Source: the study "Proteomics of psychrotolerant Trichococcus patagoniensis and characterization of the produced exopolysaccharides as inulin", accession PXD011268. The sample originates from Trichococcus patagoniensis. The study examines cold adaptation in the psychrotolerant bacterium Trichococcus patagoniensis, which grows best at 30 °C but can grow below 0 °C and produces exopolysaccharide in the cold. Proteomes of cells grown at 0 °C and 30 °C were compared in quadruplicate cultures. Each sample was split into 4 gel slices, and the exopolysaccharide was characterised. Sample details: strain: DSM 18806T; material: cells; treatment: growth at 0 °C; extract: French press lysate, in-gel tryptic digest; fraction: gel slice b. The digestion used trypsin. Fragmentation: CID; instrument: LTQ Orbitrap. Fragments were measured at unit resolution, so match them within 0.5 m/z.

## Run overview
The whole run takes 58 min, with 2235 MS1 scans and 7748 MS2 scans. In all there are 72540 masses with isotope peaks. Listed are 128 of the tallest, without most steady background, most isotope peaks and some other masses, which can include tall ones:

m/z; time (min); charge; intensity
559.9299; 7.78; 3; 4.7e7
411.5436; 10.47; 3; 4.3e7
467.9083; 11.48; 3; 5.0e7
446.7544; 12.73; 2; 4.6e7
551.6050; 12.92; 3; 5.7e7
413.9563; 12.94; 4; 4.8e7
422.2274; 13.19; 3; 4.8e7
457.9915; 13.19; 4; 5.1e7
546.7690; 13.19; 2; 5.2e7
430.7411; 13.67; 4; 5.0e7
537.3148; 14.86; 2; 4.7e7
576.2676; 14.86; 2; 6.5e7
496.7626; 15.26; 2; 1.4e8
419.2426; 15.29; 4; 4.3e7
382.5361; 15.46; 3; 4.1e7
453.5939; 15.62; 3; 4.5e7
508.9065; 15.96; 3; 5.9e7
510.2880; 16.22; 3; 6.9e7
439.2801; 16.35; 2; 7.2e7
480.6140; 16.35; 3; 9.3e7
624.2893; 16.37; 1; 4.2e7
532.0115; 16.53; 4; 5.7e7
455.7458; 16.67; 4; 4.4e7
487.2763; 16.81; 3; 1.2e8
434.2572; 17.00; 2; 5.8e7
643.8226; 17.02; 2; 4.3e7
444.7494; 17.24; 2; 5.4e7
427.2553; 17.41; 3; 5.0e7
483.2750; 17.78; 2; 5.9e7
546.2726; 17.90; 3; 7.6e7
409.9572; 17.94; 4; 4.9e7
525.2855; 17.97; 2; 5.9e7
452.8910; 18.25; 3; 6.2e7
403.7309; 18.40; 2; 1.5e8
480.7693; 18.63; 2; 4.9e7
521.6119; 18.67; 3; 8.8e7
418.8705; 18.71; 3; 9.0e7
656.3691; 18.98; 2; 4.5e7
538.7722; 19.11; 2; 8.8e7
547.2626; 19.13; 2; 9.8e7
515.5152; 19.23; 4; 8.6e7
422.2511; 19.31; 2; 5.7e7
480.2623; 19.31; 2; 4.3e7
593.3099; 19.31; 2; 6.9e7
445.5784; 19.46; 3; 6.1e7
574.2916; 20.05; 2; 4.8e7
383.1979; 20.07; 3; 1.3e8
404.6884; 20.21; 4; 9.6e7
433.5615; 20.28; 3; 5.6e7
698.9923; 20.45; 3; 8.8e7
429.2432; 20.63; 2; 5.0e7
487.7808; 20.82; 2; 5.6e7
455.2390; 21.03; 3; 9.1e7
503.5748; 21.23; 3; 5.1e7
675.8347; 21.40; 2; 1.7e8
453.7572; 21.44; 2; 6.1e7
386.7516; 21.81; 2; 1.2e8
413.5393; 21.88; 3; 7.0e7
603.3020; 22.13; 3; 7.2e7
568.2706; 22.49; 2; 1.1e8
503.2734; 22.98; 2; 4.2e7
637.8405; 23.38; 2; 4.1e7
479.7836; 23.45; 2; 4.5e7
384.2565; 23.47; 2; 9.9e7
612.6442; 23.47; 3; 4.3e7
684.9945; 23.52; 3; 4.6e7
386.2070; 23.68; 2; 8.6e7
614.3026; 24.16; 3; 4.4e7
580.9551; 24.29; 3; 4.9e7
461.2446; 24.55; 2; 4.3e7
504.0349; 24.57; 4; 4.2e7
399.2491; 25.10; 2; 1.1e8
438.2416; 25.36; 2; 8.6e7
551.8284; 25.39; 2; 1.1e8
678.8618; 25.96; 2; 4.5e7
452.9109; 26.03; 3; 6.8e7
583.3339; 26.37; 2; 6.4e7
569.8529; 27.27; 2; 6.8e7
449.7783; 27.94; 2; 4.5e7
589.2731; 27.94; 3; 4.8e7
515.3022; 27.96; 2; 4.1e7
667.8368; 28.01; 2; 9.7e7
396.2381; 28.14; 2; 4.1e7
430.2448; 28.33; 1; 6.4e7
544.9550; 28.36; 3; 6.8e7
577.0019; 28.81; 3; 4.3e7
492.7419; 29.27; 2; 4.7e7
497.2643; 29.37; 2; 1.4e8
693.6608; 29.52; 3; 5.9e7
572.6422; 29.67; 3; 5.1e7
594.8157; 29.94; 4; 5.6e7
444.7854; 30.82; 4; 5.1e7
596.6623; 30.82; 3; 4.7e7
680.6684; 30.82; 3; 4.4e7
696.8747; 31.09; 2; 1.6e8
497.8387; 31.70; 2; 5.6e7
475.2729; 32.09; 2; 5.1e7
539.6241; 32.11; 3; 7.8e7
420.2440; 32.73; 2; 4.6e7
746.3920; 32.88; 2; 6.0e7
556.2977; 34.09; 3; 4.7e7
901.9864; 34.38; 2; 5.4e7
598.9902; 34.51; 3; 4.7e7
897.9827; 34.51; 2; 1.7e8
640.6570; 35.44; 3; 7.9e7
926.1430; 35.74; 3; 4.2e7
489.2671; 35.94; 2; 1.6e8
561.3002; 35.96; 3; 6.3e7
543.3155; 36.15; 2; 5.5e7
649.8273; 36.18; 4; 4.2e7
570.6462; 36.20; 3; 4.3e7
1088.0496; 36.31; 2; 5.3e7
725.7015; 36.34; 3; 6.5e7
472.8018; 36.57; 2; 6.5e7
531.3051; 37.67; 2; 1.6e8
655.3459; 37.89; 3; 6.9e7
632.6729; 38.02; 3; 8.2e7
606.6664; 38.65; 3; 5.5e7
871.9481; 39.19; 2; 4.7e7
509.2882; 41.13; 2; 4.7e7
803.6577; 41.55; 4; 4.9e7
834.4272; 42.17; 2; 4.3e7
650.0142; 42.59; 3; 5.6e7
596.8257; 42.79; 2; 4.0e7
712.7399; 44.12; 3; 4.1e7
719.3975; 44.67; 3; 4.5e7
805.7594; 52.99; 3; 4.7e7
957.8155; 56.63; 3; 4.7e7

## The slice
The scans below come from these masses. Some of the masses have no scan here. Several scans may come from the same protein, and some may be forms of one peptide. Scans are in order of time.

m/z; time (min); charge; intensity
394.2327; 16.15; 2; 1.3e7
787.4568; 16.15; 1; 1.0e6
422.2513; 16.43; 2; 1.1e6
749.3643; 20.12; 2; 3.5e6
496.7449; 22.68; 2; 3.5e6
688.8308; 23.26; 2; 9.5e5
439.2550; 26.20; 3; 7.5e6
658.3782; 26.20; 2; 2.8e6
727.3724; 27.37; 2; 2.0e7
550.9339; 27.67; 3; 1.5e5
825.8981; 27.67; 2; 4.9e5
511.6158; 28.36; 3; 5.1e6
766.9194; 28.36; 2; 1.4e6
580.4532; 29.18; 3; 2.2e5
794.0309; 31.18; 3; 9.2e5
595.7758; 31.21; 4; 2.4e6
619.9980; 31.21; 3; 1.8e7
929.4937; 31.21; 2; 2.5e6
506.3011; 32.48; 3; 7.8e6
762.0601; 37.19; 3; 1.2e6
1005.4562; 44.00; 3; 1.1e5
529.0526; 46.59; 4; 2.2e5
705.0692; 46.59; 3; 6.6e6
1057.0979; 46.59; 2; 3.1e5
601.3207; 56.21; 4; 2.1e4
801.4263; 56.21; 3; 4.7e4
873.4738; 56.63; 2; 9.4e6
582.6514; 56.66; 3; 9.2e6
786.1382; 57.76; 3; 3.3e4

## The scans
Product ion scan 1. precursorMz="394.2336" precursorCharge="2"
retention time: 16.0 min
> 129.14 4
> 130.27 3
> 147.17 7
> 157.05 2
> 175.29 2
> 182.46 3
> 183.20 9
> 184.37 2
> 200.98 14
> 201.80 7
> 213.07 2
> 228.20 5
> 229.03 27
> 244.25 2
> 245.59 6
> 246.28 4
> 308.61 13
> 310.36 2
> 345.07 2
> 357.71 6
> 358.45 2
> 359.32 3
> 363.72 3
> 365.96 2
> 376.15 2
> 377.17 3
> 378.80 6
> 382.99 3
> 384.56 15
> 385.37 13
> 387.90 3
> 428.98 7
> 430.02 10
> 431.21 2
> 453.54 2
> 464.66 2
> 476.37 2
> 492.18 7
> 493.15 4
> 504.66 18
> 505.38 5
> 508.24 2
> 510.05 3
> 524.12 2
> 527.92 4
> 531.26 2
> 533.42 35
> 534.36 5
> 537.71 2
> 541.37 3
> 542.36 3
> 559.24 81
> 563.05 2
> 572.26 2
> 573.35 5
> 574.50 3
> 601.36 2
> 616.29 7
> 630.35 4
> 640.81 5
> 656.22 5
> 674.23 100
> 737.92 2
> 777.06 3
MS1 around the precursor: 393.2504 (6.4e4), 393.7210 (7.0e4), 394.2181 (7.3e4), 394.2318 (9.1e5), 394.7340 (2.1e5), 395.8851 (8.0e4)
Top hit: IDEAIVK
Match confidence: 99%
From: 23S rRNA m(5)U-1939 methyltransferase (C8U37_10689, A0A2T5IMB5)
Ion assignments:
> 129.14 4 "?"
> 130.27 3 "?"
> 147.17 7 "y1"
> 157.05 2 "?"
> 175.29 2 "?"
> 182.46 3 "?"
> 183.20 9 "?"
> 184.37 2 "?"
> 200.98 14 "a2"
> 201.80 7 "?"
> 213.07 2 "?"
> 228.20 5 "?"
> 229.03 27 "b2"
> 244.25 2 "?"
> 245.59 6 "?"
> 246.28 4 "?"
> 308.61 13 "?"
> 310.36 2 "?"
> 345.07 2 "?"
> 357.71 6 "?"
> 358.45 2 "?"
> 359.32 3 "y3"
> 363.72 3 "?"
> 365.96 2 "?"
> 376.15 2 "?"
> 377.17 3 "?"
> 378.80 6 "?"
> 382.99 3 "?"
> 384.56 15 "?"
> 385.37 13 "?"
> 387.90 3 "?"
> 428.98 7 "b4"
> 430.02 10 "y4"
> 431.21 2 "y4 iso1"
> 453.54 2 "?"
> 464.66 2 "?"
> 476.37 2 "?"
> 492.18 7 "?"
> 493.15 4 "?"
> 504.66 18 "?"
> 505.38 5 "?"
> 508.24 2 "?"
> 510.05 3 "?"
> 524.12 2 "b5-H2O"
> 527.92 4 "?"
> 531.26 2 "?"
> 533.42 35 "?"
> 534.36 5 "?"
> 537.71 2 "?"
> 541.37 3 "?"
> 542.36 3 "?"
> 559.24 81 "y5"
> 563.05 2 "?"
> 572.26 2 "?"
> 573.35 5 "?"
> 574.50 3 "?"
> 601.36 2 "?"
> 616.29 7 "?"
> 630.35 4 "?"
> 640.81 5 "?"
> 656.22 5 "y6-H2O"
> 674.23 100 "y6"
> 737.92 2 "?"
> 777.06 3 "?"

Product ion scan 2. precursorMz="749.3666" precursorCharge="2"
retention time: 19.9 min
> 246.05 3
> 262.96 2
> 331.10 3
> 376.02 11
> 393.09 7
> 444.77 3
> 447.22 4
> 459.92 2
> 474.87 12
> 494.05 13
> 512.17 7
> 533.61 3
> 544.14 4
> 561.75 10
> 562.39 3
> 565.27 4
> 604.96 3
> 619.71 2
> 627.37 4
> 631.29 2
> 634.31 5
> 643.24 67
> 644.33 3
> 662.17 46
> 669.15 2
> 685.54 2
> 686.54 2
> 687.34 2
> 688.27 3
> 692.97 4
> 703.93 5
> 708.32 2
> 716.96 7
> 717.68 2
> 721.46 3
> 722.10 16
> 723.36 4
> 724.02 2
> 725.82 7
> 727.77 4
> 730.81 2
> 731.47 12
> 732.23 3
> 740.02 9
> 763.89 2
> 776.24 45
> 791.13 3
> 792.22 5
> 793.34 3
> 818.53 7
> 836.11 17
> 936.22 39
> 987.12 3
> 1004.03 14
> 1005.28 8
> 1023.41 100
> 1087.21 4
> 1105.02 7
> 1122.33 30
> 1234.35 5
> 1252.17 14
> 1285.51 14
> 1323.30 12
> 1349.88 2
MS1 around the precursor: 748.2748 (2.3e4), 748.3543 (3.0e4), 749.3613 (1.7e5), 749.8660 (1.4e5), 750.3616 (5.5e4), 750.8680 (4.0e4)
Top hit: IVYVSC(cam)NPATM(ox)AR
Match confidence: 99%
From: 23S rRNA m(5)U-1939 methyltransferase (C8U37_10689, A0A2T5IMB5)
Ion assignments:
> 246.05 3 "y2"
> 262.96 2 "?"
> 331.10 3 "?"
> 376.02 11 "b3"
> 393.09 7 "y3"
> 444.77 3 "?"
> 447.22 4 "a4"
> 459.92 2 "?"
> 474.87 12 "b4"
> 494.05 13 "y4"
> 512.17 7 "y9 2+"
> 533.61 3 "?"
> 544.14 4 "b5-H2O"
> 561.75 10 "y10 2+"
> 562.39 3 "?"
> 565.27 4 "y5"
> 604.96 3 "?"
> 619.71 2 "?"
> 627.37 4 "?"
> 631.29 2 "?"
> 634.31 5 "?"
> 643.24 67 "y11 2+"
> 644.33 3 "?"
> 662.17 46 "y6"
> 669.15 2 "?"
> 685.54 2 "?"
> 686.54 2 "?"
> 687.34 2 "?"
> 688.27 3 "?"
> 692.97 4 "?"
> 703.93 5 "?"
> 708.32 2 "?"
> 716.96 7 "?"
> 717.68 2 "?"
> 721.46 3 "?"
> 722.10 16 "b6"
> 723.36 4 "?"
> 724.02 2 "?"
> 725.82 7 "?"
> 727.77 4 "?"
> 730.81 2 "?"
> 731.47 12 "?"
> 732.23 3 "?"
> 740.02 9 "p-H2O 2+"
> 763.89 2 "?"
> 776.24 45 "y7"
> 791.13 3 "?"
> 792.22 5 "?"
> 793.34 3 "?"
> 818.53 7 "?"
> 836.11 17 "b7"
> 936.22 39 "y8"
> 987.12 3 "?"
> 1004.03 14 "b9"
> 1005.28 8 "y9-H2O"
> 1023.41 100 "y9"
> 1087.21 4 "b10-H2O"
> 1105.02 7 "?"
> 1122.33 30 "y10"
> 1234.35 5 "b11-H2O"
> 1252.17 14 "b11"
> 1285.51 14 "y11"
> 1323.30 12 "b12"
> 1349.88 2 "?"

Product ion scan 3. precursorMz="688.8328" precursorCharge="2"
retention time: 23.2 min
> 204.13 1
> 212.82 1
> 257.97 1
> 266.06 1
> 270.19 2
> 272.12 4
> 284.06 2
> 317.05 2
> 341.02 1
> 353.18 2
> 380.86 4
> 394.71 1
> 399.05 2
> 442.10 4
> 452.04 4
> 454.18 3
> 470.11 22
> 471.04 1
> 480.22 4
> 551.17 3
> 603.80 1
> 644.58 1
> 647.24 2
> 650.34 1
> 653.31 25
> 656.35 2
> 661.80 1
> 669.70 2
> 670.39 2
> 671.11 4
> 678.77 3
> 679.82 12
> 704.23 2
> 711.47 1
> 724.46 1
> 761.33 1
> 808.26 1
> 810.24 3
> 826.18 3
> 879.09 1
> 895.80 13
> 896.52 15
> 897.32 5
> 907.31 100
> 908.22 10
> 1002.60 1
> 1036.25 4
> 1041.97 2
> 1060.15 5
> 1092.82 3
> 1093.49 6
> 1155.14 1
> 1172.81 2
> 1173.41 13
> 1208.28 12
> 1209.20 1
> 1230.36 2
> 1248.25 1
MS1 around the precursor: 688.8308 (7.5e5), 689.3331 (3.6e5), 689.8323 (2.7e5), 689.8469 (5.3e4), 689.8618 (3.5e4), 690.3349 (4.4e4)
Top hit: APDGEPC(cam)VAYIGK
Match confidence: 99%
From: 6-phosphogluconate dehydrogenase, decarboxylating (C8U37_10721, A0A2T5ILF1)
Ion assignments:
> 204.13 1 "?"
> 212.82 1 "?"
> 257.97 1 "?"
> 266.06 1 "?"
> 270.19 2 "?"
> 272.12 4 "?"
> 284.06 2 "b3"
> 317.05 2 "y3"
> 341.02 1 "?"
> 353.18 2 "?"
> 380.86 4 "?"
> 394.71 1 "?"
> 399.05 2 "?"
> 442.10 4 "a5"
> 452.04 4 "b5-H2O"
> 454.18 3 "y8 2+"
> 470.11 22 "b5"
> 471.04 1 "b5 iso1"
> 480.22 4 "y4"
> 551.17 3 "y5"
> 603.80 1 "?"
> 644.58 1 "?"
> 647.24 2 "?"
> 650.34 1 "?"
> 653.31 25 "y12 2+"
> 656.35 2 "?"
> 661.80 1 "?"
> 669.70 2 "?"
> 670.39 2 "?"
> 671.11 4 "?"
> 678.77 3 "?"
> 679.82 12 "p-H2O 2+"
> 704.23 2 "?"
> 711.47 1 "?"
> 724.46 1 "?"
> 761.33 1 "?"
> 808.26 1 "?"
> 810.24 3 "y7"
> 826.18 3 "b8"
> 879.09 1 "?"
> 895.80 13 "?"
> 896.52 15 "?"
> 897.32 5 "?"
> 907.31 100 "y8"
> 908.22 10 "y8 iso1"
> 1002.60 1 "?"
> 1036.25 4 "y9"
> 1041.97 2 "?"
> 1060.15 5 "b10"
> 1092.82 3 "?"
> 1093.49 6 "y10"
> 1155.14 1 "?"
> 1172.81 2 "?"
> 1173.41 13 "b11"
> 1208.28 12 "y11"
> 1209.20 1 "y11 iso1"
> 1230.36 2 "b12"
> 1248.25 1 "?"

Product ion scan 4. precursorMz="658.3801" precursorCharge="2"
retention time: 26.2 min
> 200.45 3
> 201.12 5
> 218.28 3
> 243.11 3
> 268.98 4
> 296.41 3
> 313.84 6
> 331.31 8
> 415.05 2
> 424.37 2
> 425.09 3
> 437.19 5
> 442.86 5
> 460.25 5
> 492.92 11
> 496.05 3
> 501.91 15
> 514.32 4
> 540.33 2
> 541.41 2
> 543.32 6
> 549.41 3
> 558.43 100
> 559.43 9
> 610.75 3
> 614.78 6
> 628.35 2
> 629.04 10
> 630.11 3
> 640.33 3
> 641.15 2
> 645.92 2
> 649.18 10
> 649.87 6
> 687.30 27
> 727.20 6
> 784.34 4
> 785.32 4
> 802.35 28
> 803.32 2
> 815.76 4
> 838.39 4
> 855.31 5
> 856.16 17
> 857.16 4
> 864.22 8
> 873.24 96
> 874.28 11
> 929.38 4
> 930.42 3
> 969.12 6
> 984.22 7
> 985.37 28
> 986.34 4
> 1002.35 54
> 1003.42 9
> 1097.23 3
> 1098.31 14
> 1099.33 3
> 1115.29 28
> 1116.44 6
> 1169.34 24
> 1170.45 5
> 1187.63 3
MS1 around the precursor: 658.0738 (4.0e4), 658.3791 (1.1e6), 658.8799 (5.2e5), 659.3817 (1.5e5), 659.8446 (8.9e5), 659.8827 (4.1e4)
Top hit: SLLEADKVELAK
Match confidence: 99%
From: Phosphoglycerate kinase (pgk, A0A2T5IN96)
Ion assignments:
> 200.45 3 "?"
> 201.12 5 "?"
> 218.28 3 "?"
> 243.11 3 "?"
> 268.98 4 "?"
> 296.41 3 "?"
> 313.84 6 "?"
> 331.31 8 "?"
> 415.05 2 "a4"
> 424.37 2 "?"
> 425.09 3 "b4-H2O"
> 437.19 5 "y8 2+"
> 442.86 5 "?"
> 460.25 5 "?"
> 492.92 11 "?"
> 496.05 3 "b5-H2O"
> 501.91 15 "y9 2+"
> 514.32 4 "?"
> 540.33 2 "?"
> 541.41 2 "?"
> 543.32 6 "?"
> 549.41 3 "?"
> 558.43 100 "y10 2+"
> 559.43 9 "?"
> 610.75 3 "?"
> 614.78 6 "y11 2+"
> 628.35 2 "?"
> 629.04 10 "b6"
> 630.11 3 "b6 iso1"
> 640.33 3 "?"
> 641.15 2 "?"
> 645.92 2 "?"
> 649.18 10 "p-H2O 2+"
> 649.87 6 "?"
> 687.30 27 "y6"
> 727.20 6 "?"
> 784.34 4 "y7-H2O"
> 785.32 4 "?"
> 802.35 28 "y7"
> 803.32 2 "y7 iso1"
> 815.76 4 "?"
> 838.39 4 "?"
> 855.31 5 "y8-H2O"
> 856.16 17 "b8"
> 857.16 4 "b8 iso1"
> 864.22 8 "?"
> 873.24 96 "y8"
> 874.28 11 "y8 iso1"
> 929.38 4 "?"
> 930.42 3 "?"
> 969.12 6 "?"
> 984.22 7 "y9-H2O"
> 985.37 28 "b9"
> 986.34 4 "b9 iso1"
> 1002.35 54 "y9"
> 1003.42 9 "y9 iso1"
> 1097.23 3 "?"
> 1098.31 14 "b10"
> 1099.33 3 "b10 iso1"
> 1115.29 28 "y10"
> 1116.44 6 "y10 iso1"
> 1169.34 24 "b11"
> 1170.45 5 "b11 iso1"
> 1187.63 3 "?"

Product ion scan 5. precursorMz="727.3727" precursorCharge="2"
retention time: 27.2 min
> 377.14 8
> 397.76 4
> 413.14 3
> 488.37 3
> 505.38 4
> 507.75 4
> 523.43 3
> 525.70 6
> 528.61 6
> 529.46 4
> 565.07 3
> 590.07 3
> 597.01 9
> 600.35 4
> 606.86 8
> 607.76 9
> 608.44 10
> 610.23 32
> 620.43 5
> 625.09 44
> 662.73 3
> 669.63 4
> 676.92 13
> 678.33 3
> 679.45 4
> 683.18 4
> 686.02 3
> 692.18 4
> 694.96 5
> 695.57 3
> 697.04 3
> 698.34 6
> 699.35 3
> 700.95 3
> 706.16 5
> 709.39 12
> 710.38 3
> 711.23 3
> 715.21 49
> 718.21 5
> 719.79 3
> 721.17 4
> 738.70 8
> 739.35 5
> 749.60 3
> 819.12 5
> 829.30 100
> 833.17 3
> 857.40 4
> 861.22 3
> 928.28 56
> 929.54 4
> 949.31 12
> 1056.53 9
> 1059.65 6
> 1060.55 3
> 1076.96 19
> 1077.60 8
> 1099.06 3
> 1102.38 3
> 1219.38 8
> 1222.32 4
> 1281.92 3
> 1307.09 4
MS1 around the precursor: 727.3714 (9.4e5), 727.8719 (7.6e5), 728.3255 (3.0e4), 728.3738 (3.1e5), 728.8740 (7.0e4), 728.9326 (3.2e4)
Top hit: SFYQVNPIQTEK
Match confidence: 99%
From: 23S rRNA m(5)U-1939 methyltransferase (C8U37_10689, A0A2T5IMB5)
Ion assignments:
> 377.14 8 "y3"
> 397.76 4 "?"
> 413.14 3 "?"
> 488.37 3 "?"
> 505.38 4 "?"
> 507.75 4 "?"
> 523.43 3 "?"
> 525.70 6 "?"
> 528.61 6 "?"
> 529.46 4 "?"
> 565.07 3 "?"
> 590.07 3 "?"
> 597.01 9 "a5"
> 600.35 4 "?"
> 606.86 8 "?"
> 607.76 9 "?"
> 608.44 10 "?"
> 610.23 32 "y10 2+"
> 620.43 5 "?"
> 625.09 44 "b5"
> 662.73 3 "?"
> 669.63 4 "?"
> 676.92 13 "?"
> 678.33 3 "?"
> 679.45 4 "?"
> 683.18 4 "?"
> 686.02 3 "?"
> 692.18 4 "?"
> 694.96 5 "?"
> 695.57 3 "?"
> 697.04 3 "?"
> 698.34 6 "?"
> 699.35 3 "?"
> 700.95 3 "?"
> 706.16 5 "?"
> 709.39 12 "?"
> 710.38 3 "?"
> 711.23 3 "a6"
> 715.21 49 "y6"
> 718.21 5 "?"
> 719.79 3 "?"
> 721.17 4 "b6-H2O"
> 738.70 8 "?"
> 739.35 5 "b6"
> 749.60 3 "?"
> 819.12 5 "?"
> 829.30 100 "y7"
> 833.17 3 "?"
> 857.40 4 "?"
> 861.22 3 "?"
> 928.28 56 "y8"
> 929.54 4 "?"
> 949.31 12 "b8"
> 1056.53 9 "y9"
> 1059.65 6 "?"
> 1060.55 3 "?"
> 1076.96 19 "?"
> 1077.60 8 "b9"
> 1099.06 3 "?"
> 1102.38 3 "?"
> 1219.38 8 "y10"
> 1222.32 4 "?"
> 1281.92 3 "?"
> 1307.09 4 "?"

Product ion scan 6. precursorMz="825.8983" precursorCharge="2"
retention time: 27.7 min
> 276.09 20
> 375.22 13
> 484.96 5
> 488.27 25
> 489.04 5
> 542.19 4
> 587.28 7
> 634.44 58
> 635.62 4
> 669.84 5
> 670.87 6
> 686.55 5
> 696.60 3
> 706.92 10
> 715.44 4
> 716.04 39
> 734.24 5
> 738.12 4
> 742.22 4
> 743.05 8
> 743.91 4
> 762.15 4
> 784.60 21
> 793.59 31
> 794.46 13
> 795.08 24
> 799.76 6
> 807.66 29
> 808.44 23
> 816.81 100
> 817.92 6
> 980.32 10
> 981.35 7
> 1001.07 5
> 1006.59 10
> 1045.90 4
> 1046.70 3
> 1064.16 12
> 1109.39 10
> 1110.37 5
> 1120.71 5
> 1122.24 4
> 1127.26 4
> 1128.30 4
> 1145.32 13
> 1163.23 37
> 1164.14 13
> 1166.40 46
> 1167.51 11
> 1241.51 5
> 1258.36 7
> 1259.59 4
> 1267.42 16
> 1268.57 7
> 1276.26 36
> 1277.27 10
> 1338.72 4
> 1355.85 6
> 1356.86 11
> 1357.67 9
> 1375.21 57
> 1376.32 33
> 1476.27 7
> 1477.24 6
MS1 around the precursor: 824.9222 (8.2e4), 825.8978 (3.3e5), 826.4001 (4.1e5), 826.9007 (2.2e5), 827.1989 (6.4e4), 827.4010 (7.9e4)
Top hit: GYYTGEM(ox)M(ox)VVLVTR
Match confidence: 99%
From: 23S rRNA m(5)U-1939 methyltransferase (C8U37_10689, A0A2T5IMB5)
Ion assignments:
> 276.09 20 "y2"
> 375.22 13 "y3"
> 484.96 5 "b4"
> 488.27 25 "y4"
> 489.04 5 "?"
> 542.19 4 "b5"
> 587.28 7 "y5"
> 634.44 58 "y11 2+"
> 635.62 4 "?"
> 669.84 5 "?"
> 670.87 6 "?"
> 686.55 5 "?"
> 696.60 3 "?"
> 706.92 10 "y12-H2O 2+"
> 715.44 4 "?"
> 716.04 39 "y12 2+"
> 734.24 5 "?"
> 738.12 4 "?"
> 742.22 4 "?"
> 743.05 8 "?"
> 743.91 4 "?"
> 762.15 4 "?"
> 784.60 21 "?"
> 793.59 31 "?"
> 794.46 13 "?"
> 795.08 24 "?"
> 799.76 6 "?"
> 807.66 29 "?"
> 808.44 23 "?"
> 816.81 100 "p-H2O 2+"
> 817.92 6 "?"
> 980.32 10 "y8"
> 981.35 7 "y8 iso1"
> 1001.07 5 "?"
> 1006.59 10 "?"
> 1045.90 4 "?"
> 1046.70 3 "?"
> 1064.16 12 "b9"
> 1109.39 10 "y9"
> 1110.37 5 "y9 iso1"
> 1120.71 5 "?"
> 1122.24 4 "?"
> 1127.26 4 "?"
> 1128.30 4 "?"
> 1145.32 13 "b10-H2O"
> 1163.23 37 "b10"
> 1164.14 13 "b10 iso1"
> 1166.40 46 "y10"
> 1167.51 11 "y10 iso1"
> 1241.51 5 "?"
> 1258.36 7 "b11-H2O"
> 1259.59 4 "?"
> 1267.42 16 "y11"
> 1268.57 7 "y11 iso1"
> 1276.26 36 "b11"
> 1277.27 10 "b11 iso1"
> 1338.72 4 "?"
> 1355.85 6 "?"
> 1356.86 11 "?"
> 1357.67 9 "?"
> 1375.21 57 "b12"
> 1376.32 33 "b12 iso1"
> 1476.27 7 "?"
> 1477.24 6 "?"

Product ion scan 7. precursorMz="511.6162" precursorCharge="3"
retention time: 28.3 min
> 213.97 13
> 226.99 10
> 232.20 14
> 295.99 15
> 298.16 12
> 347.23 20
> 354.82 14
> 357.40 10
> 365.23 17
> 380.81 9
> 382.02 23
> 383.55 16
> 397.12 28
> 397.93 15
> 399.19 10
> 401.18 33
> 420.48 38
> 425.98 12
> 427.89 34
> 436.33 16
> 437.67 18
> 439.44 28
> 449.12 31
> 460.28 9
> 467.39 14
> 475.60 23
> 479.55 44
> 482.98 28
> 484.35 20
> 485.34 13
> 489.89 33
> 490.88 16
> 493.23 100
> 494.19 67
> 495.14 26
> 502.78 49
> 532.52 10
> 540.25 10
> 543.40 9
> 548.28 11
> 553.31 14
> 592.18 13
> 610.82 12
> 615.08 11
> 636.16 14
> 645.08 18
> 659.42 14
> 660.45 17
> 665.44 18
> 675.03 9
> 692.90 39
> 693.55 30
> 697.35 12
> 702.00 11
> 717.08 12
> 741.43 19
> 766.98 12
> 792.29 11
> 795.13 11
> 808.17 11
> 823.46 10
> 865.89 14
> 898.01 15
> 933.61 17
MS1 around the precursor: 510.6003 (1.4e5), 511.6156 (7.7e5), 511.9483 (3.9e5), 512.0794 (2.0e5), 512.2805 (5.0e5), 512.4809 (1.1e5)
Top hit: SKQQIGVVGMAVMGK
Match confidence: 85%
Also possible: something else, probability 15%
From: 6-phosphogluconate dehydrogenase, decarboxylating (C8U37_10721, A0A2T5ILF1)
Ion assignments:
> 213.97 13 "?"
> 226.99 10 "?"
> 232.20 14 "?"
> 295.99 15 "?"
> 298.16 12 "?"
> 347.23 20 "y7 2+"
> 354.82 14 "?"
> 357.40 10 "?"
> 365.23 17 "?"
> 380.81 9 "?"
> 382.02 23 "?"
> 383.55 16 "?"
> 397.12 28 "?"
> 397.93 15 "?"
> 399.19 10 "?"
> 401.18 33 "?"
> 420.48 38 "b8 2+"
> 425.98 12 "?"
> 427.89 34 "?"
> 436.33 16 "?"
> 437.67 18 "?"
> 439.44 28 "?"
> 449.12 31 "b9 2+"
> 460.28 9 "?"
> 467.39 14 "?"
> 475.60 23 "?"
> 479.55 44 "?"
> 482.98 28 "?"
> 484.35 20 "?"
> 485.34 13 "?"
> 489.89 33 "?"
> 490.88 16 "?"
> 493.23 100 "?"
> 494.19 67 "?"
> 495.14 26 "?"
> 502.78 49 "?"
> 532.52 10 "?"
> 540.25 10 "?"
> 543.40 9 "?"
> 548.28 11 "?"
> 553.31 14 "?"
> 592.18 13 "?"
> 610.82 12 "?"
> 615.08 11 "?"
> 636.16 14 "y6"
> 645.08 18 "?"
> 659.42 14 "y13 2+"
> 660.45 17 "?"
> 665.44 18 "b13 2+"
> 675.03 9 "?"
> 692.90 39 "?"
> 693.55 30 "?"
> 697.35 12 "?"
> 702.00 11 "?"
> 717.08 12 "?"
> 741.43 19 "b7"
> 766.98 12 "?"
> 792.29 11 "y8"
> 795.13 11 "?"
> 808.17 11 "?"
> 823.46 10 "?"
> 865.89 14 "?"
> 898.01 15 "?"
> 933.61 17 "?"

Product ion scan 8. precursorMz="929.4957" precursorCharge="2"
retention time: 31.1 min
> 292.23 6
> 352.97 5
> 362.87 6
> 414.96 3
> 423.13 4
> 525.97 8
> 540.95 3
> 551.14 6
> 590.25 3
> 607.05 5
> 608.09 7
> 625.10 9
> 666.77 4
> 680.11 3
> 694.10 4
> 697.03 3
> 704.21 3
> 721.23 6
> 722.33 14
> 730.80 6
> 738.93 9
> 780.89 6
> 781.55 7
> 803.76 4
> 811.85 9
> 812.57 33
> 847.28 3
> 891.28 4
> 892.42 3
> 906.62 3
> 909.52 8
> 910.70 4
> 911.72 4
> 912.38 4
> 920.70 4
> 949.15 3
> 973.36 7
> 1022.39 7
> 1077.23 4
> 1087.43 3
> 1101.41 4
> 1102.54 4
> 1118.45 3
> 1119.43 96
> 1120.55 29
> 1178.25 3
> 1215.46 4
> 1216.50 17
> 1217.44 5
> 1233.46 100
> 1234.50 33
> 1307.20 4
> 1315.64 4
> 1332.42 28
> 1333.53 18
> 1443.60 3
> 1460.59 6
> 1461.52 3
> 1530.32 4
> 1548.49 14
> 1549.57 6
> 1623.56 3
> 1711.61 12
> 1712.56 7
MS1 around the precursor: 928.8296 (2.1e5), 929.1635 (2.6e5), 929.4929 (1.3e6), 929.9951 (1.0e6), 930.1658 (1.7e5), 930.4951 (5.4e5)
Against scan 5, this peptide measures about 404.25 Da heavier. The peaks in common include that scan's b5, b6, b8 and b9. Shifted by that mass: scan 5's y6 to 1119.43 (y9 here), y7 to 1233.46 (y10 here), y8 to 1332.42 (y11 here), y9 to 1460.59 (y12 here), y10 to 1623.56 (y13 here).
Top hit: SFYQVNPIQTEKLYK
Match confidence: 99%
From: 23S rRNA m(5)U-1939 methyltransferase (C8U37_10689, A0A2T5IMB5)
Ion assignments:
> 292.23 6 "?"
> 352.97 5 "?"
> 362.87 6 "?"
> 414.96 3 "?"
> 423.13 4 "y3"
> 525.97 8 "b4"
> 540.95 3 "?"
> 551.14 6 "y4"
> 590.25 3 "?"
> 607.05 5 "b5-H2O"
> 608.09 7 "b5-NH3"
> 625.10 9 "b5"
> 666.77 4 "y11 2+"
> 680.11 3 "y5"
> 694.10 4 "?"
> 697.03 3 "?"
> 704.21 3 "?"
> 721.23 6 "b6-H2O"
> 722.33 14 "?"
> 730.80 6 "y12 2+"
> 738.93 9 "b6"
> 780.89 6 "?"
> 781.55 7 "?"
> 803.76 4 "?"
> 811.85 9 "?"
> 812.57 33 "y13 2+"
> 847.28 3 "?"
> 891.28 4 "y7-H2O"
> 892.42 3 "y7-H2O iso1"
> 906.62 3 "?"
> 909.52 8 "y7"
> 910.70 4 "y7 iso1"
> 911.72 4 "?"
> 912.38 4 "?"
> 920.70 4 "?"
> 949.15 3 "b8"
> 973.36 7 "?"
> 1022.39 7 "y8"
> 1077.23 4 "b9"
> 1087.43 3 "?"
> 1101.41 4 "y9-H2O"
> 1102.54 4 "y9-NH3"
> 1118.45 3 "?"
> 1119.43 96 "y9"
> 1120.55 29 "y9 iso1"
> 1178.25 3 "b10"
> 1215.46 4 "y10-H2O"
> 1216.50 17 "y10-NH3"
> 1217.44 5 "y10-NH3 iso1"
> 1233.46 100 "y10"
> 1234.50 33 "y10 iso1"
> 1307.20 4 "?"
> 1315.64 4 "y11-NH3"
> 1332.42 28 "y11"
> 1333.53 18 "y11 iso1"
> 1443.60 3 "y12-NH3"
> 1460.59 6 "y12"
> 1461.52 3 "y12 iso1"
> 1530.32 4 "?"
> 1548.49 14 "b13"
> 1549.57 6 "b13 iso1"
> 1623.56 3 "y13"
> 1711.61 12 "b14"
> 1712.56 7 "b14 iso1"

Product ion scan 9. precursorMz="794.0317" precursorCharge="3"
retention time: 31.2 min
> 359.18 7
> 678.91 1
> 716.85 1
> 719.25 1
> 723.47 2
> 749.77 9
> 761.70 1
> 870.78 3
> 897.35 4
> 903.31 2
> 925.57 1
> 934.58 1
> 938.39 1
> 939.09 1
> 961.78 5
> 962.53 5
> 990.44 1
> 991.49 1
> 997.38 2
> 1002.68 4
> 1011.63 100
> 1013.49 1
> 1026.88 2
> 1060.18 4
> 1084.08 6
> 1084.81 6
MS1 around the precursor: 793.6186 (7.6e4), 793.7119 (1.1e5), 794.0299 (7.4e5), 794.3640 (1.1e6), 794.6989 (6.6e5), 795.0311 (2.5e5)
Top hit: TDKAGSYHFEWDKEVEVPQD
Match confidence: 90%
From: 6-phosphogluconate dehydrogenase, decarboxylating (C8U37_10721, A0A2T5ILF1)
Ion assignments:
> 359.18 7 "y3"
> 678.91 1 "?"
> 716.85 1 "?"
> 719.25 1 "?"
> 723.47 2 "?"
> 749.77 9 "b19 3+"
> 761.70 1 "?"
> 870.78 3 "?"
> 897.35 4 "b15 2+"
> 903.31 2 "?"
> 925.57 1 "?"
> 934.58 1 "?"
> 938.39 1 "?"
> 939.09 1 "?"
> 961.78 5 "b16 2+"
> 962.53 5 "?"
> 990.44 1 "?"
> 991.49 1 "?"
> 997.38 2 "?"
> 1002.68 4 "b17-H2O 2+"
> 1011.63 100 "b17 2+"
> 1013.49 1 "?"
> 1026.88 2 "?"
> 1060.18 4 "b18 2+"
> 1084.08 6 "?"
> 1084.81 6 "?"

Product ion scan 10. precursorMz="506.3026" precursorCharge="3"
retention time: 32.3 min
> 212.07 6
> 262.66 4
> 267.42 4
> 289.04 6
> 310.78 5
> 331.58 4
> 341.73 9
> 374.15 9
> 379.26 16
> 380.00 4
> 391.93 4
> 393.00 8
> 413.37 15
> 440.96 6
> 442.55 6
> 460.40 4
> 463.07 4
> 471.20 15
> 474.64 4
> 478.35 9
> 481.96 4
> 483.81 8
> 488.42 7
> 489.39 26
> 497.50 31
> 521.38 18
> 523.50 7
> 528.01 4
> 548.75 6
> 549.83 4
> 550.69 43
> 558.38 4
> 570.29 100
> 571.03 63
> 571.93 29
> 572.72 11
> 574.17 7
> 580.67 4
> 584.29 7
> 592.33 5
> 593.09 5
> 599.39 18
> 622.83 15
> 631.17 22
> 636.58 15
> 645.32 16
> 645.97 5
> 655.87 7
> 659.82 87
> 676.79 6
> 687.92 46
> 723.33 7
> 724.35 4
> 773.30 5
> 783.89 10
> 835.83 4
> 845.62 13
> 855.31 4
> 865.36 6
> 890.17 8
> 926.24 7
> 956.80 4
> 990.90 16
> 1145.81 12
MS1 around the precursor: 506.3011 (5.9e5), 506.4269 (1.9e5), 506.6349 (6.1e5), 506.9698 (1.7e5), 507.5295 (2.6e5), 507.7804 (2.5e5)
Top hit: no reliable match

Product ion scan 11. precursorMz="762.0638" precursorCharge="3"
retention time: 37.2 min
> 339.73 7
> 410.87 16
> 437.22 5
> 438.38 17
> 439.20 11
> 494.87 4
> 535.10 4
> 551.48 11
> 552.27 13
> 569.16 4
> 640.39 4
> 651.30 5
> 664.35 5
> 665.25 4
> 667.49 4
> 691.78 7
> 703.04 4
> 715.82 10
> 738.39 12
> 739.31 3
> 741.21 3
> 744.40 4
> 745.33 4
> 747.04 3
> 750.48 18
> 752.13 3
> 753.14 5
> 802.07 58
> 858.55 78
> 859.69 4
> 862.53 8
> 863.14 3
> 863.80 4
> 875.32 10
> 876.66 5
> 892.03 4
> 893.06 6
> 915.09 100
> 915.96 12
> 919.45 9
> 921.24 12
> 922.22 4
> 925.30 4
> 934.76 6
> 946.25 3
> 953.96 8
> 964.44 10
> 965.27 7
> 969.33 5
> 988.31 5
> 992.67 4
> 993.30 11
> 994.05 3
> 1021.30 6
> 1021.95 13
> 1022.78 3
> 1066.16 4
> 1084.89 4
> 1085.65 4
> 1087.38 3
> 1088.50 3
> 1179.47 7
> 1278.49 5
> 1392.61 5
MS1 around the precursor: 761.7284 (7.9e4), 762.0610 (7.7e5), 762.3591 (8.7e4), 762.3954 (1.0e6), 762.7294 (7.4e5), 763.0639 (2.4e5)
Top hit: QNNVILGDETIVLHGEDVYR
Match confidence: 99%
From: 23S rRNA m(5)U-1939 methyltransferase (C8U37_10689, A0A2T5IMB5)
Ion assignments:
> 339.73 7 "?"
> 410.87 16 "?"
> 437.22 5 "y3"
> 438.38 17 "y7 2+ or b4-H2O"
> 439.20 11 "?"
> 494.87 4 "y8 2+"
> 535.10 4 "?"
> 551.48 11 "b5-H2O"
> 552.27 13 "y4"
> 569.16 4 "b5"
> 640.39 4 "?"
> 651.30 5 "y11 2+"
> 664.35 5 "?"
> 665.25 4 "?"
> 667.49 4 "?"
> 691.78 7 "?"
> 703.04 4 "?"
> 715.82 10 "y12 2+"
> 738.39 12 "y6"
> 739.31 3 "?"
> 741.21 3 "?"
> 744.40 4 "?"
> 745.33 4 "?"
> 747.04 3 "?"
> 750.48 18 "?"
> 752.13 3 "?"
> 753.14 5 "?"
> 802.07 58 "y14 2+"
> 858.55 78 "y15 2+"
> 859.69 4 "?"
> 862.53 8 "?"
> 863.14 3 "?"
> 863.80 4 "?"
> 875.32 10 "y7"
> 876.66 5 "?"
> 892.03 4 "?"
> 893.06 6 "?"
> 915.09 100 "y16 2+"
> 915.96 12 "?"
> 919.45 9 "?"
> 921.24 12 "?"
> 922.22 4 "?"
> 925.30 4 "?"
> 934.76 6 "?"
> 946.25 3 "?"
> 953.96 8 "?"
> 964.44 10 "y17 2+"
> 965.27 7 "?"
> 969.33 5 "?"
> 988.31 5 "?"
> 992.67 4 "?"
> 993.30 11 "?"
> 994.05 3 "?"
> 1021.30 6 "?"
> 1021.95 13 "y18 2+"
> 1022.78 3 "?"
> 1066.16 4 "?"
> 1084.89 4 "?"
> 1085.65 4 "?"
> 1087.38 3 "?"
> 1088.50 3 "?"
> 1179.47 7 "?"
> 1278.49 5 "?"
> 1392.61 5 "?"

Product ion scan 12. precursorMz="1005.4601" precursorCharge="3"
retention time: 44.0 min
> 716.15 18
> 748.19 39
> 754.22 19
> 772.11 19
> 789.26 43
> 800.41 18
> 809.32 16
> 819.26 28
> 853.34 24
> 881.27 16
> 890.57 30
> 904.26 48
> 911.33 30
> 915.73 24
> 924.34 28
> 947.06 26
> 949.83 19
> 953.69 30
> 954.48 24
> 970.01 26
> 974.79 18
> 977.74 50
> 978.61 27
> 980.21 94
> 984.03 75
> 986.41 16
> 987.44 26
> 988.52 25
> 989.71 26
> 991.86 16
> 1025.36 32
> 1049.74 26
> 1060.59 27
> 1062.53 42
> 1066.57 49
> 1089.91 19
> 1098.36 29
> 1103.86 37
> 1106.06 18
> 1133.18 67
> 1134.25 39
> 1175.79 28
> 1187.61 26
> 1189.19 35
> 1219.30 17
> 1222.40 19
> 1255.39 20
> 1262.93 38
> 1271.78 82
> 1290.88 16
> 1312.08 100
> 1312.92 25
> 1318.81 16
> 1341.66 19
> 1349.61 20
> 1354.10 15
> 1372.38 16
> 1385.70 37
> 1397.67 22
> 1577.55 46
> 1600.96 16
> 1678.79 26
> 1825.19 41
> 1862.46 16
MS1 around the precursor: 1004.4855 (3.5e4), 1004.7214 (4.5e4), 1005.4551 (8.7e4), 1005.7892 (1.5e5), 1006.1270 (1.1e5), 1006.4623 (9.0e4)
Top hit: M(diox)AEMNAEANNIENITFEIGAAEEVM(ox)PK
Match confidence: 25%
Also possible: MAEM(diox)NAEANNIENITFEIGAAEEVM(ox)PK, probability 15%; something else, probability 60%
The peaks do not settle the modification site.
From: 23S rRNA m(5)U-1939 methyltransferase (C8U37_10689, A0A2T5IMB5), if the peptide is right
Ion assignments under the best match:
> 716.15 18 "?"
> 748.19 39 "y6"
> 754.22 19 "?"
> 772.11 19 "?"
> 789.26 43 "b14 2+"
> 800.41 18 "?"
> 809.32 16 "b7"
> 819.26 28 "y7"
> 853.34 24 "?"
> 881.27 16 "?"
> 890.57 30 "y8"
> 904.26 48 "b16-H2O 2+"
> 911.33 30 "?"
> 915.73 24 "?"
> 924.34 28 "?"
> 947.06 26 "?"
> 949.83 19 "?"
> 953.69 30 "y17 2+"
> 954.48 24 "?"
> 970.01 26 "?"
> 974.79 18 "?"
> 977.74 50 "b17 2+"
> 978.61 27 "?"
> 980.21 94 "?"
> 984.03 75 "?"
> 986.41 16 "?"
> 987.44 26 "?"
> 988.52 25 "?"
> 989.71 26 "?"
> 991.86 16 "?"
> 1025.36 32 "b18-H2O 2+"
> 1049.74 26 "?"
> 1060.59 27 "y10"
> 1062.53 42 "?"
> 1066.57 49 "?"
> 1089.91 19 "?"
> 1098.36 29 "b20 2+"
> 1103.86 37 "y20 2+"
> 1106.06 18 "?"
> 1133.18 67 "?"
> 1134.25 39 "?"
> 1175.79 28 "?"
> 1187.61 26 "?"
> 1189.19 35 "?"
> 1219.30 17 "?"
> 1222.40 19 "?"
> 1255.39 20 "?"
> 1262.93 38 "b23 2+"
> 1271.78 82 "?"
> 1290.88 16 "?"
> 1312.08 100 "?"
> 1312.92 25 "?"
> 1318.81 16 "?"
> 1341.66 19 "?"
> 1349.61 20 "?"
> 1354.10 15 "?"
> 1372.38 16 "?"
> 1385.70 37 "b25 2+"
> 1397.67 22 "?"
> 1577.55 46 "b14"
> 1600.96 16 "?"
> 1678.79 26 "b15"
> 1825.19 41 "?"
> 1862.46 16 "?"

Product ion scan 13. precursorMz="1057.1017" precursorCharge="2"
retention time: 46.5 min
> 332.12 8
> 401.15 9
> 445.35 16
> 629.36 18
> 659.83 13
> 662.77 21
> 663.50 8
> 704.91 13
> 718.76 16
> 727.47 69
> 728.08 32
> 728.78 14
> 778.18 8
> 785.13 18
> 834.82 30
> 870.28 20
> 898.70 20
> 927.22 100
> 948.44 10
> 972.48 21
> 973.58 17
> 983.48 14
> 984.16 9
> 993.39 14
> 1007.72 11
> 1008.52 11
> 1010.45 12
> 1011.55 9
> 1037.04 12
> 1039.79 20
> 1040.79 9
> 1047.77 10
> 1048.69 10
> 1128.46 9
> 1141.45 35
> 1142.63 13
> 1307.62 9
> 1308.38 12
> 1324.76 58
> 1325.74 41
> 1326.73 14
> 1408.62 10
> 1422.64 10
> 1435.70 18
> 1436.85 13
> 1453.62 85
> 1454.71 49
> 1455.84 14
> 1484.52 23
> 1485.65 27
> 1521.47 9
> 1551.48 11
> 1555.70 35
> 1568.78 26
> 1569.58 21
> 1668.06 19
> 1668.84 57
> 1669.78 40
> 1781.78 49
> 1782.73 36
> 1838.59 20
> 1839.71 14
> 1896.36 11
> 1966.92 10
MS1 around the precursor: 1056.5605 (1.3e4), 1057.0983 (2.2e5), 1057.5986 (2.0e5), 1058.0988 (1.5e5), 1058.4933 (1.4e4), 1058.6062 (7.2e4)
Top hit: FIGGAVDEPVRPFVAILGGAK
Match confidence: 99%
From: Phosphoglycerate kinase (pgk, A0A2T5IN96)
Ion assignments:
> 332.12 8 "y4"
> 401.15 9 "?"
> 445.35 16 "y5"
> 629.36 18 "y7"
> 659.83 13 "?"
> 662.77 21 "y13 2+"
> 663.50 8 "?"
> 704.91 13 "?"
> 718.76 16 "?"
> 727.47 69 "y14 2+"
> 728.08 32 "?"
> 728.78 14 "?"
> 778.18 8 "?"
> 785.13 18 "y15 2+"
> 834.82 30 "y16 2+ or b16 2+"
> 870.28 20 "?"
> 898.70 20 "y18 2+"
> 927.22 100 "y19 2+"
> 948.44 10 "b19 2+"
> 972.48 21 "y10"
> 973.58 17 "?"
> 983.48 14 "y20 2+"
> 984.16 9 "?"
> 993.39 14 "?"
> 1007.72 11 "?"
> 1008.52 11 "?"
> 1010.45 12 "?"
> 1011.55 9 "?"
> 1037.04 12 "?"
> 1039.79 20 "?"
> 1040.79 9 "?"
> 1047.77 10 "p-H2O 2+"
> 1048.69 10 "?"
> 1128.46 9 "y11"
> 1141.45 35 "b11"
> 1142.63 13 "b11 iso1"
> 1307.62 9 "y13-NH3"
> 1308.38 12 "?"
> 1324.76 58 "y13"
> 1325.74 41 "y13 iso1"
> 1326.73 14 "?"
> 1408.62 10 "?"
> 1422.64 10 "?"
> 1435.70 18 "y14-H2O"
> 1436.85 13 "y14-H2O iso1"
> 1453.62 85 "y14"
> 1454.71 49 "y14 iso1"
> 1455.84 14 "?"
> 1484.52 23 "b14"
> 1485.65 27 "?"
> 1521.47 9 "?"
> 1551.48 11 "?"
> 1555.70 35 "b15"
> 1568.78 26 "y15"
> 1569.58 21 "?"
> 1668.06 19 "y16"
> 1668.84 57 "b16"
> 1669.78 40 "b16 iso1"
> 1781.78 49 "b17"
> 1782.73 36 "b17 iso1"
> 1838.59 20 "?"
> 1839.71 14 "?"
> 1896.36 11 "?"
> 1966.92 10 "b20"

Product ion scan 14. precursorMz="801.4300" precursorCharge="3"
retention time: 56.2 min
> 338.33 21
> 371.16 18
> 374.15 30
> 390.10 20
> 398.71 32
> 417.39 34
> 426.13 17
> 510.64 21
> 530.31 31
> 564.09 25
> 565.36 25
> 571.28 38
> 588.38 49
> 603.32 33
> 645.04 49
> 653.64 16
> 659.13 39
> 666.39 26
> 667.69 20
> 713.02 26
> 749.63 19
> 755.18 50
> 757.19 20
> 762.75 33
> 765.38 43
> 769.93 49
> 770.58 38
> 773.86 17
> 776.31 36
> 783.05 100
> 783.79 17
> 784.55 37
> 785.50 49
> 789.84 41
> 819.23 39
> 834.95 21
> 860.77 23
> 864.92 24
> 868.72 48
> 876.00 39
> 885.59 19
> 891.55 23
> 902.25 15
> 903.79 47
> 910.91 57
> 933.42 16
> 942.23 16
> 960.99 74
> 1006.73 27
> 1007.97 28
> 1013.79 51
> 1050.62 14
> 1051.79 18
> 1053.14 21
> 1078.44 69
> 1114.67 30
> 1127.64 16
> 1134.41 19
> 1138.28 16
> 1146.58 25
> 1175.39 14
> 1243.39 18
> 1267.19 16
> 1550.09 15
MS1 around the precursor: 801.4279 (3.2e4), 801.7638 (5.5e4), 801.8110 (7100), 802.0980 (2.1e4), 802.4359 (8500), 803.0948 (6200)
Top hit: GEALEAAIAALKDGDVLVFENTR
Match confidence: 99%
From: Phosphoglycerate kinase (pgk, A0A2T5IN96)
Ion assignments:
> 338.33 21 "?"
> 371.16 18 "b4"
> 374.15 30 "?"
> 390.10 20 "y3"
> 398.71 32 "?"
> 417.39 34 "?"
> 426.13 17 "?"
> 510.64 21 "?"
> 530.31 31 "?"
> 564.09 25 "?"
> 565.36 25 "?"
> 571.28 38 "b6"
> 588.38 49 "?"
> 603.32 33 "?"
> 645.04 49 "?"
> 653.64 16 "?"
> 659.13 39 "?"
> 666.39 26 "y5"
> 667.69 20 "?"
> 713.02 26 "?"
> 749.63 19 "?"
> 755.18 50 "?"
> 757.19 20 "?"
> 762.75 33 "b16 2+"
> 765.38 43 "y6"
> 769.93 49 "?"
> 770.58 38 "?"
> 773.86 17 "?"
> 776.31 36 "?"
> 783.05 100 "?"
> 783.79 17 "?"
> 784.55 37 "?"
> 785.50 49 "?"
> 789.84 41 "?"
> 819.23 39 "b17 2+"
> 834.95 21 "?"
> 860.77 23 "?"
> 864.92 24 "?"
> 868.72 48 "b18 2+"
> 876.00 39 "?"
> 885.59 19 "?"
> 891.55 23 "?"
> 902.25 15 "?"
> 903.79 47 "?"
> 910.91 57 "?"
> 933.42 16 "b19-H2O 2+"
> 942.23 16 "?"
> 960.99 74 "?"
> 1006.73 27 "?"
> 1007.97 28 "?"
> 1013.79 51 "?"
> 1050.62 14 "?"
> 1051.79 18 "?"
> 1053.14 21 "?"
> 1078.44 69 "?"
> 1114.67 30 "b22 2+"
> 1127.64 16 "?"
> 1134.41 19 "?"
> 1138.28 16 "?"
> 1146.58 25 "?"
> 1175.39 14 "?"
> 1243.39 18 "?"
> 1267.19 16 "?"
> 1550.09 15 "?"

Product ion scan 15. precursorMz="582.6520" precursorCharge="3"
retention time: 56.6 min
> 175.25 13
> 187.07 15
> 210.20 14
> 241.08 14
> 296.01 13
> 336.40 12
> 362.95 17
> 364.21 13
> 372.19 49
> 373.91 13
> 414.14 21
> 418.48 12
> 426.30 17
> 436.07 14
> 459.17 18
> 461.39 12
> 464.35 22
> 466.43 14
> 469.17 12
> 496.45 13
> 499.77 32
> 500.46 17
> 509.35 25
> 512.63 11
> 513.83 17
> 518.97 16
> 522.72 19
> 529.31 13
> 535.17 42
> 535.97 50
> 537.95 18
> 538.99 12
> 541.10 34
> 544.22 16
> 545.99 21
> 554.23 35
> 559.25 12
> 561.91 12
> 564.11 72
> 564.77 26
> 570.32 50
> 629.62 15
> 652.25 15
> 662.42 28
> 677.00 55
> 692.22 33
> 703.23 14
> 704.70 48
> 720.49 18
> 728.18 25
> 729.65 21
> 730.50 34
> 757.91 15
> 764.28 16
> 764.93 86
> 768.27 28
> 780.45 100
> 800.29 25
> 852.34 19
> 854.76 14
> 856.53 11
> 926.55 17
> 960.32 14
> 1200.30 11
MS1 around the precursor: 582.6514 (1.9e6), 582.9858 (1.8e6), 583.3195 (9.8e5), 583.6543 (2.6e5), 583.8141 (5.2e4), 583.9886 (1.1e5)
Top hit: DAYDLVAPILEQISAK
Match confidence: 90%
From: 6-phosphogluconate dehydrogenase, decarboxylating (C8U37_10721, A0A2T5ILF1)
Ion assignments:
> 175.25 13 "?"
> 187.07 15 "b2"
> 210.20 14 "?"
> 241.08 14 "?"
> 296.01 13 "?"
> 336.40 12 "?"
> 362.95 17 "?"
> 364.21 13 "?"
> 372.19 49 "?"
> 373.91 13 "?"
> 414.14 21 "?"
> 418.48 12 "y4"
> 426.30 17 "?"
> 436.07 14 "?"
> 459.17 18 "?"
> 461.39 12 "?"
> 464.35 22 "?"
> 466.43 14 "?"
> 469.17 12 "?"
> 496.45 13 "?"
> 499.77 32 "y9 2+"
> 500.46 17 "?"
> 509.35 25 "?"
> 512.63 11 "?"
> 513.83 17 "?"
> 518.97 16 "?"
> 522.72 19 "?"
> 529.31 13 "y5-NH3"
> 535.17 42 "y10 2+"
> 535.97 50 "?"
> 537.95 18 "?"
> 538.99 12 "?"
> 541.10 34 "?"
> 544.22 16 "?"
> 545.99 21 "?"
> 554.23 35 "?"
> 559.25 12 "?"
> 561.91 12 "?"
> 564.11 72 "?"
> 564.77 26 "?"
> 570.32 50 "?"
> 629.62 15 "?"
> 652.25 15 "?"
> 662.42 28 "?"
> 677.00 55 "?"
> 692.22 33 "?"
> 703.23 14 "?"
> 704.70 48 "?"
> 720.49 18 "?"
> 728.18 25 "?"
> 729.65 21 "?"
> 730.50 34 "?"
> 757.91 15 "?"
> 764.28 16 "?"
> 764.93 86 "b14 2+"
> 768.27 28 "?"
> 780.45 100 "y14 2+"
> 800.29 25 "b15 2+"
> 852.34 19 "?"
> 854.76 14 "?"
> 856.53 11 "?"
> 926.55 17 "?"
> 960.32 14 "?"
> 1200.30 11 "?"

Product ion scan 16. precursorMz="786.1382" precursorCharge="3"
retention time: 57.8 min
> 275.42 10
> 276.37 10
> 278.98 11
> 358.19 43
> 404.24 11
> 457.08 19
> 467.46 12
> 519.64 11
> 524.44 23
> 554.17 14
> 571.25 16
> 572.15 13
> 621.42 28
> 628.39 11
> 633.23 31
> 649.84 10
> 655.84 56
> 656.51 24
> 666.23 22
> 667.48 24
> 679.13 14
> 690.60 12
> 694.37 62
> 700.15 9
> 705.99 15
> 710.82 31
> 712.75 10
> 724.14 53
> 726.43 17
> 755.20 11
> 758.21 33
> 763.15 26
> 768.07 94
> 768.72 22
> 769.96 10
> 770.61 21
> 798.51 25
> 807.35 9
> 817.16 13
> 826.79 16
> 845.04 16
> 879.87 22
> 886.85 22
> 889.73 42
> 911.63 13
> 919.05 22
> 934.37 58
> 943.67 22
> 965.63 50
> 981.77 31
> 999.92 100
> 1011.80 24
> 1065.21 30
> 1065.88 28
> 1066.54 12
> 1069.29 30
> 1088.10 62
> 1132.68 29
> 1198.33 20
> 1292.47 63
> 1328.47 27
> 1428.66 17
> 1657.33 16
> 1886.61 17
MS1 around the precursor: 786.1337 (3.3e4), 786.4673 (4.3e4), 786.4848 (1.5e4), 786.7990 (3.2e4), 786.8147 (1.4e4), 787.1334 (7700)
Top hit: IIPAILEALPEVVSIVQNVNPK
Match confidence: 90%
From: 23S rRNA m(5)U-1939 methyltransferase (C8U37_10689, A0A2T5IMB5)
Ion assignments:
> 275.42 10 "?"
> 276.37 10 "?"
> 278.98 11 "?"
> 358.19 43 "y3"
> 404.24 11 "?"
> 457.08 19 "y4"
> 467.46 12 "?"
> 519.64 11 "?"
> 524.44 23 "?"
> 554.17 14 "?"
> 571.25 16 "y5"
> 572.15 13 "?"
> 621.42 28 "b6"
> 628.39 11 "?"
> 633.23 31 "?"
> 649.84 10 "?"
> 655.84 56 "?"
> 656.51 24 "?"
> 666.23 22 "?"
> 667.48 24 "?"
> 679.13 14 "?"
> 690.60 12 "?"
> 694.37 62 "?"
> 700.15 9 "?"
> 705.99 15 "?"
> 710.82 31 "?"
> 712.75 10 "?"
> 724.14 53 "?"
> 726.43 17 "?"
> 755.20 11 "?"
> 758.21 33 "?"
> 763.15 26 "?"
> 768.07 94 "?"
> 768.72 22 "y14 2+"
> 769.96 10 "?"
> 770.61 21 "?"
> 798.51 25 "y7"
> 807.35 9 "?"
> 817.16 13 "?"
> 826.79 16 "?"
> 845.04 16 "?"
> 879.87 22 "?"
> 886.85 22 "?"
> 889.73 42 "?"
> 911.63 13 "y8"
> 919.05 22 "?"
> 934.37 58 "b9"
> 943.67 22 "?"
> 965.63 50 "?"
> 981.77 31 "y18 2+"
> 999.92 100 "b19 2+"
> 1011.80 24 "?"
> 1065.21 30 "?"
> 1065.88 28 "y20 2+"
> 1066.54 12 "?"
> 1069.29 30 "?"
> 1088.10 62 "?"
> 1132.68 29 "?"
> 1198.33 20 "?"
> 1292.47 63 "?"
> 1328.47 27 "?"
> 1428.66 17 "?"
> 1657.33 16 "?"
> 1886.61 17 "?"

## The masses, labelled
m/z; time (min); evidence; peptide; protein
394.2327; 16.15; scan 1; IDEAIVK; 23S rRNA m(5)U-1939 methyltransferase (A0A2T5IMB5)
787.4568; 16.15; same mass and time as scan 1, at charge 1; IDEAIVK; 23S rRNA m(5)U-1939 methyltransferase (A0A2T5IMB5)
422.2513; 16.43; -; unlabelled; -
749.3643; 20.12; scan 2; IVYVSC(cam)NPATM(ox)AR; 23S rRNA m(5)U-1939 methyltransferase (A0A2T5IMB5)
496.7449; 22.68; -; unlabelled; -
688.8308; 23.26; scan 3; APDGEPC(cam)VAYIGK; 6-phosphogluconate dehydrogenase, decarboxylating (A0A2T5ILF1)
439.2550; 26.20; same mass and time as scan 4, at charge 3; SLLEADKVELAK; pgk
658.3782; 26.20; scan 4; SLLEADKVELAK; pgk
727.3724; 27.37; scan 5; SFYQVNPIQTEK; 23S rRNA m(5)U-1939 methyltransferase (A0A2T5IMB5)
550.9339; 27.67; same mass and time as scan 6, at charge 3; GYYTGEM(ox)M(ox)VVLVTR; 23S rRNA m(5)U-1939 methyltransferase (A0A2T5IMB5)
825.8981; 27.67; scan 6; GYYTGEM(ox)M(ox)VVLVTR; 23S rRNA m(5)U-1939 methyltransferase (A0A2T5IMB5)
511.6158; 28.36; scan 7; SKQQIGVVGMAVMGK; 6-phosphogluconate dehydrogenase, decarboxylating (A0A2T5ILF1)
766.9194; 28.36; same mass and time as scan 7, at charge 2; SKQQIGVVGMAVMGK; 6-phosphogluconate dehydrogenase, decarboxylating (A0A2T5ILF1)
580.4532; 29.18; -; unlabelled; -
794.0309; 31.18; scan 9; TDKAGSYHFEWDKEVEVPQD; 6-phosphogluconate dehydrogenase, decarboxylating (A0A2T5ILF1)
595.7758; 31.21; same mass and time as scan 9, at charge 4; TDKAGSYHFEWDKEVEVPQD; 6-phosphogluconate dehydrogenase, decarboxylating (A0A2T5ILF1)
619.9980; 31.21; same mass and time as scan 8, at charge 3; SFYQVNPIQTEKLYK; 23S rRNA m(5)U-1939 methyltransferase (A0A2T5IMB5)
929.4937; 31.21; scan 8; SFYQVNPIQTEKLYK; 23S rRNA m(5)U-1939 methyltransferase (A0A2T5IMB5)
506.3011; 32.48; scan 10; unlabelled; -
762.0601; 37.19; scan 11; QNNVILGDETIVLHGEDVYR; 23S rRNA m(5)U-1939 methyltransferase (A0A2T5IMB5)
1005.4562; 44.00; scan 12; M(diox)AEMNAEANNIENITFEIGAAEEVM(ox)PK (only a guess); 23S rRNA m(5)U-1939 methyltransferase (A0A2T5IMB5), if the peptide is right
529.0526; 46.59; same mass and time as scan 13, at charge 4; FIGGAVDEPVRPFVAILGGAK; pgk
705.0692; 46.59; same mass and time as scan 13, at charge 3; FIGGAVDEPVRPFVAILGGAK; pgk
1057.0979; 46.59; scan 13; FIGGAVDEPVRPFVAILGGAK; pgk
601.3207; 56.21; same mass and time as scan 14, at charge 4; GEALEAAIAALKDGDVLVFENTR; pgk
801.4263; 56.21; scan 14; GEALEAAIAALKDGDVLVFENTR; pgk
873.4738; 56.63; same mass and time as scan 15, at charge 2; DAYDLVAPILEQISAK; 6-phosphogluconate dehydrogenase, decarboxylating (A0A2T5ILF1)
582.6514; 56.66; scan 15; DAYDLVAPILEQISAK; 6-phosphogluconate dehydrogenase, decarboxylating (A0A2T5ILF1)
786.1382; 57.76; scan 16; IIPAILEALPEVVSIVQNVNPK; 23S rRNA m(5)U-1939 methyltransferase (A0A2T5IMB5)

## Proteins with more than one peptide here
- Scans 1, 2, 5, 6, 8, 11 and 16: 7 peptides of 23S rRNA m(5)U-1939 methyltransferase (C8U37_10689, A0A2T5IMB5). These scans cover residues 174-180, 210-223, 233-274, 288-302 and 411-423 of its 460 residues. Scan 12 may belong here too.
- Scans 3, 7, 9 and 15: 4 peptides of 6-phosphogluconate dehydrogenase, decarboxylating (C8U37_10721, A0A2T5ILF1). These scans cover residues 2-16, 147-175 and 459-478 of its 478 residues.
- Scans 4, 13 and 14: 3 peptides of Phosphoglycerate kinase (pgk, A0A2T5IN96). These scans cover residues 97-119, 182-202 and 241-252 of its 396 residues.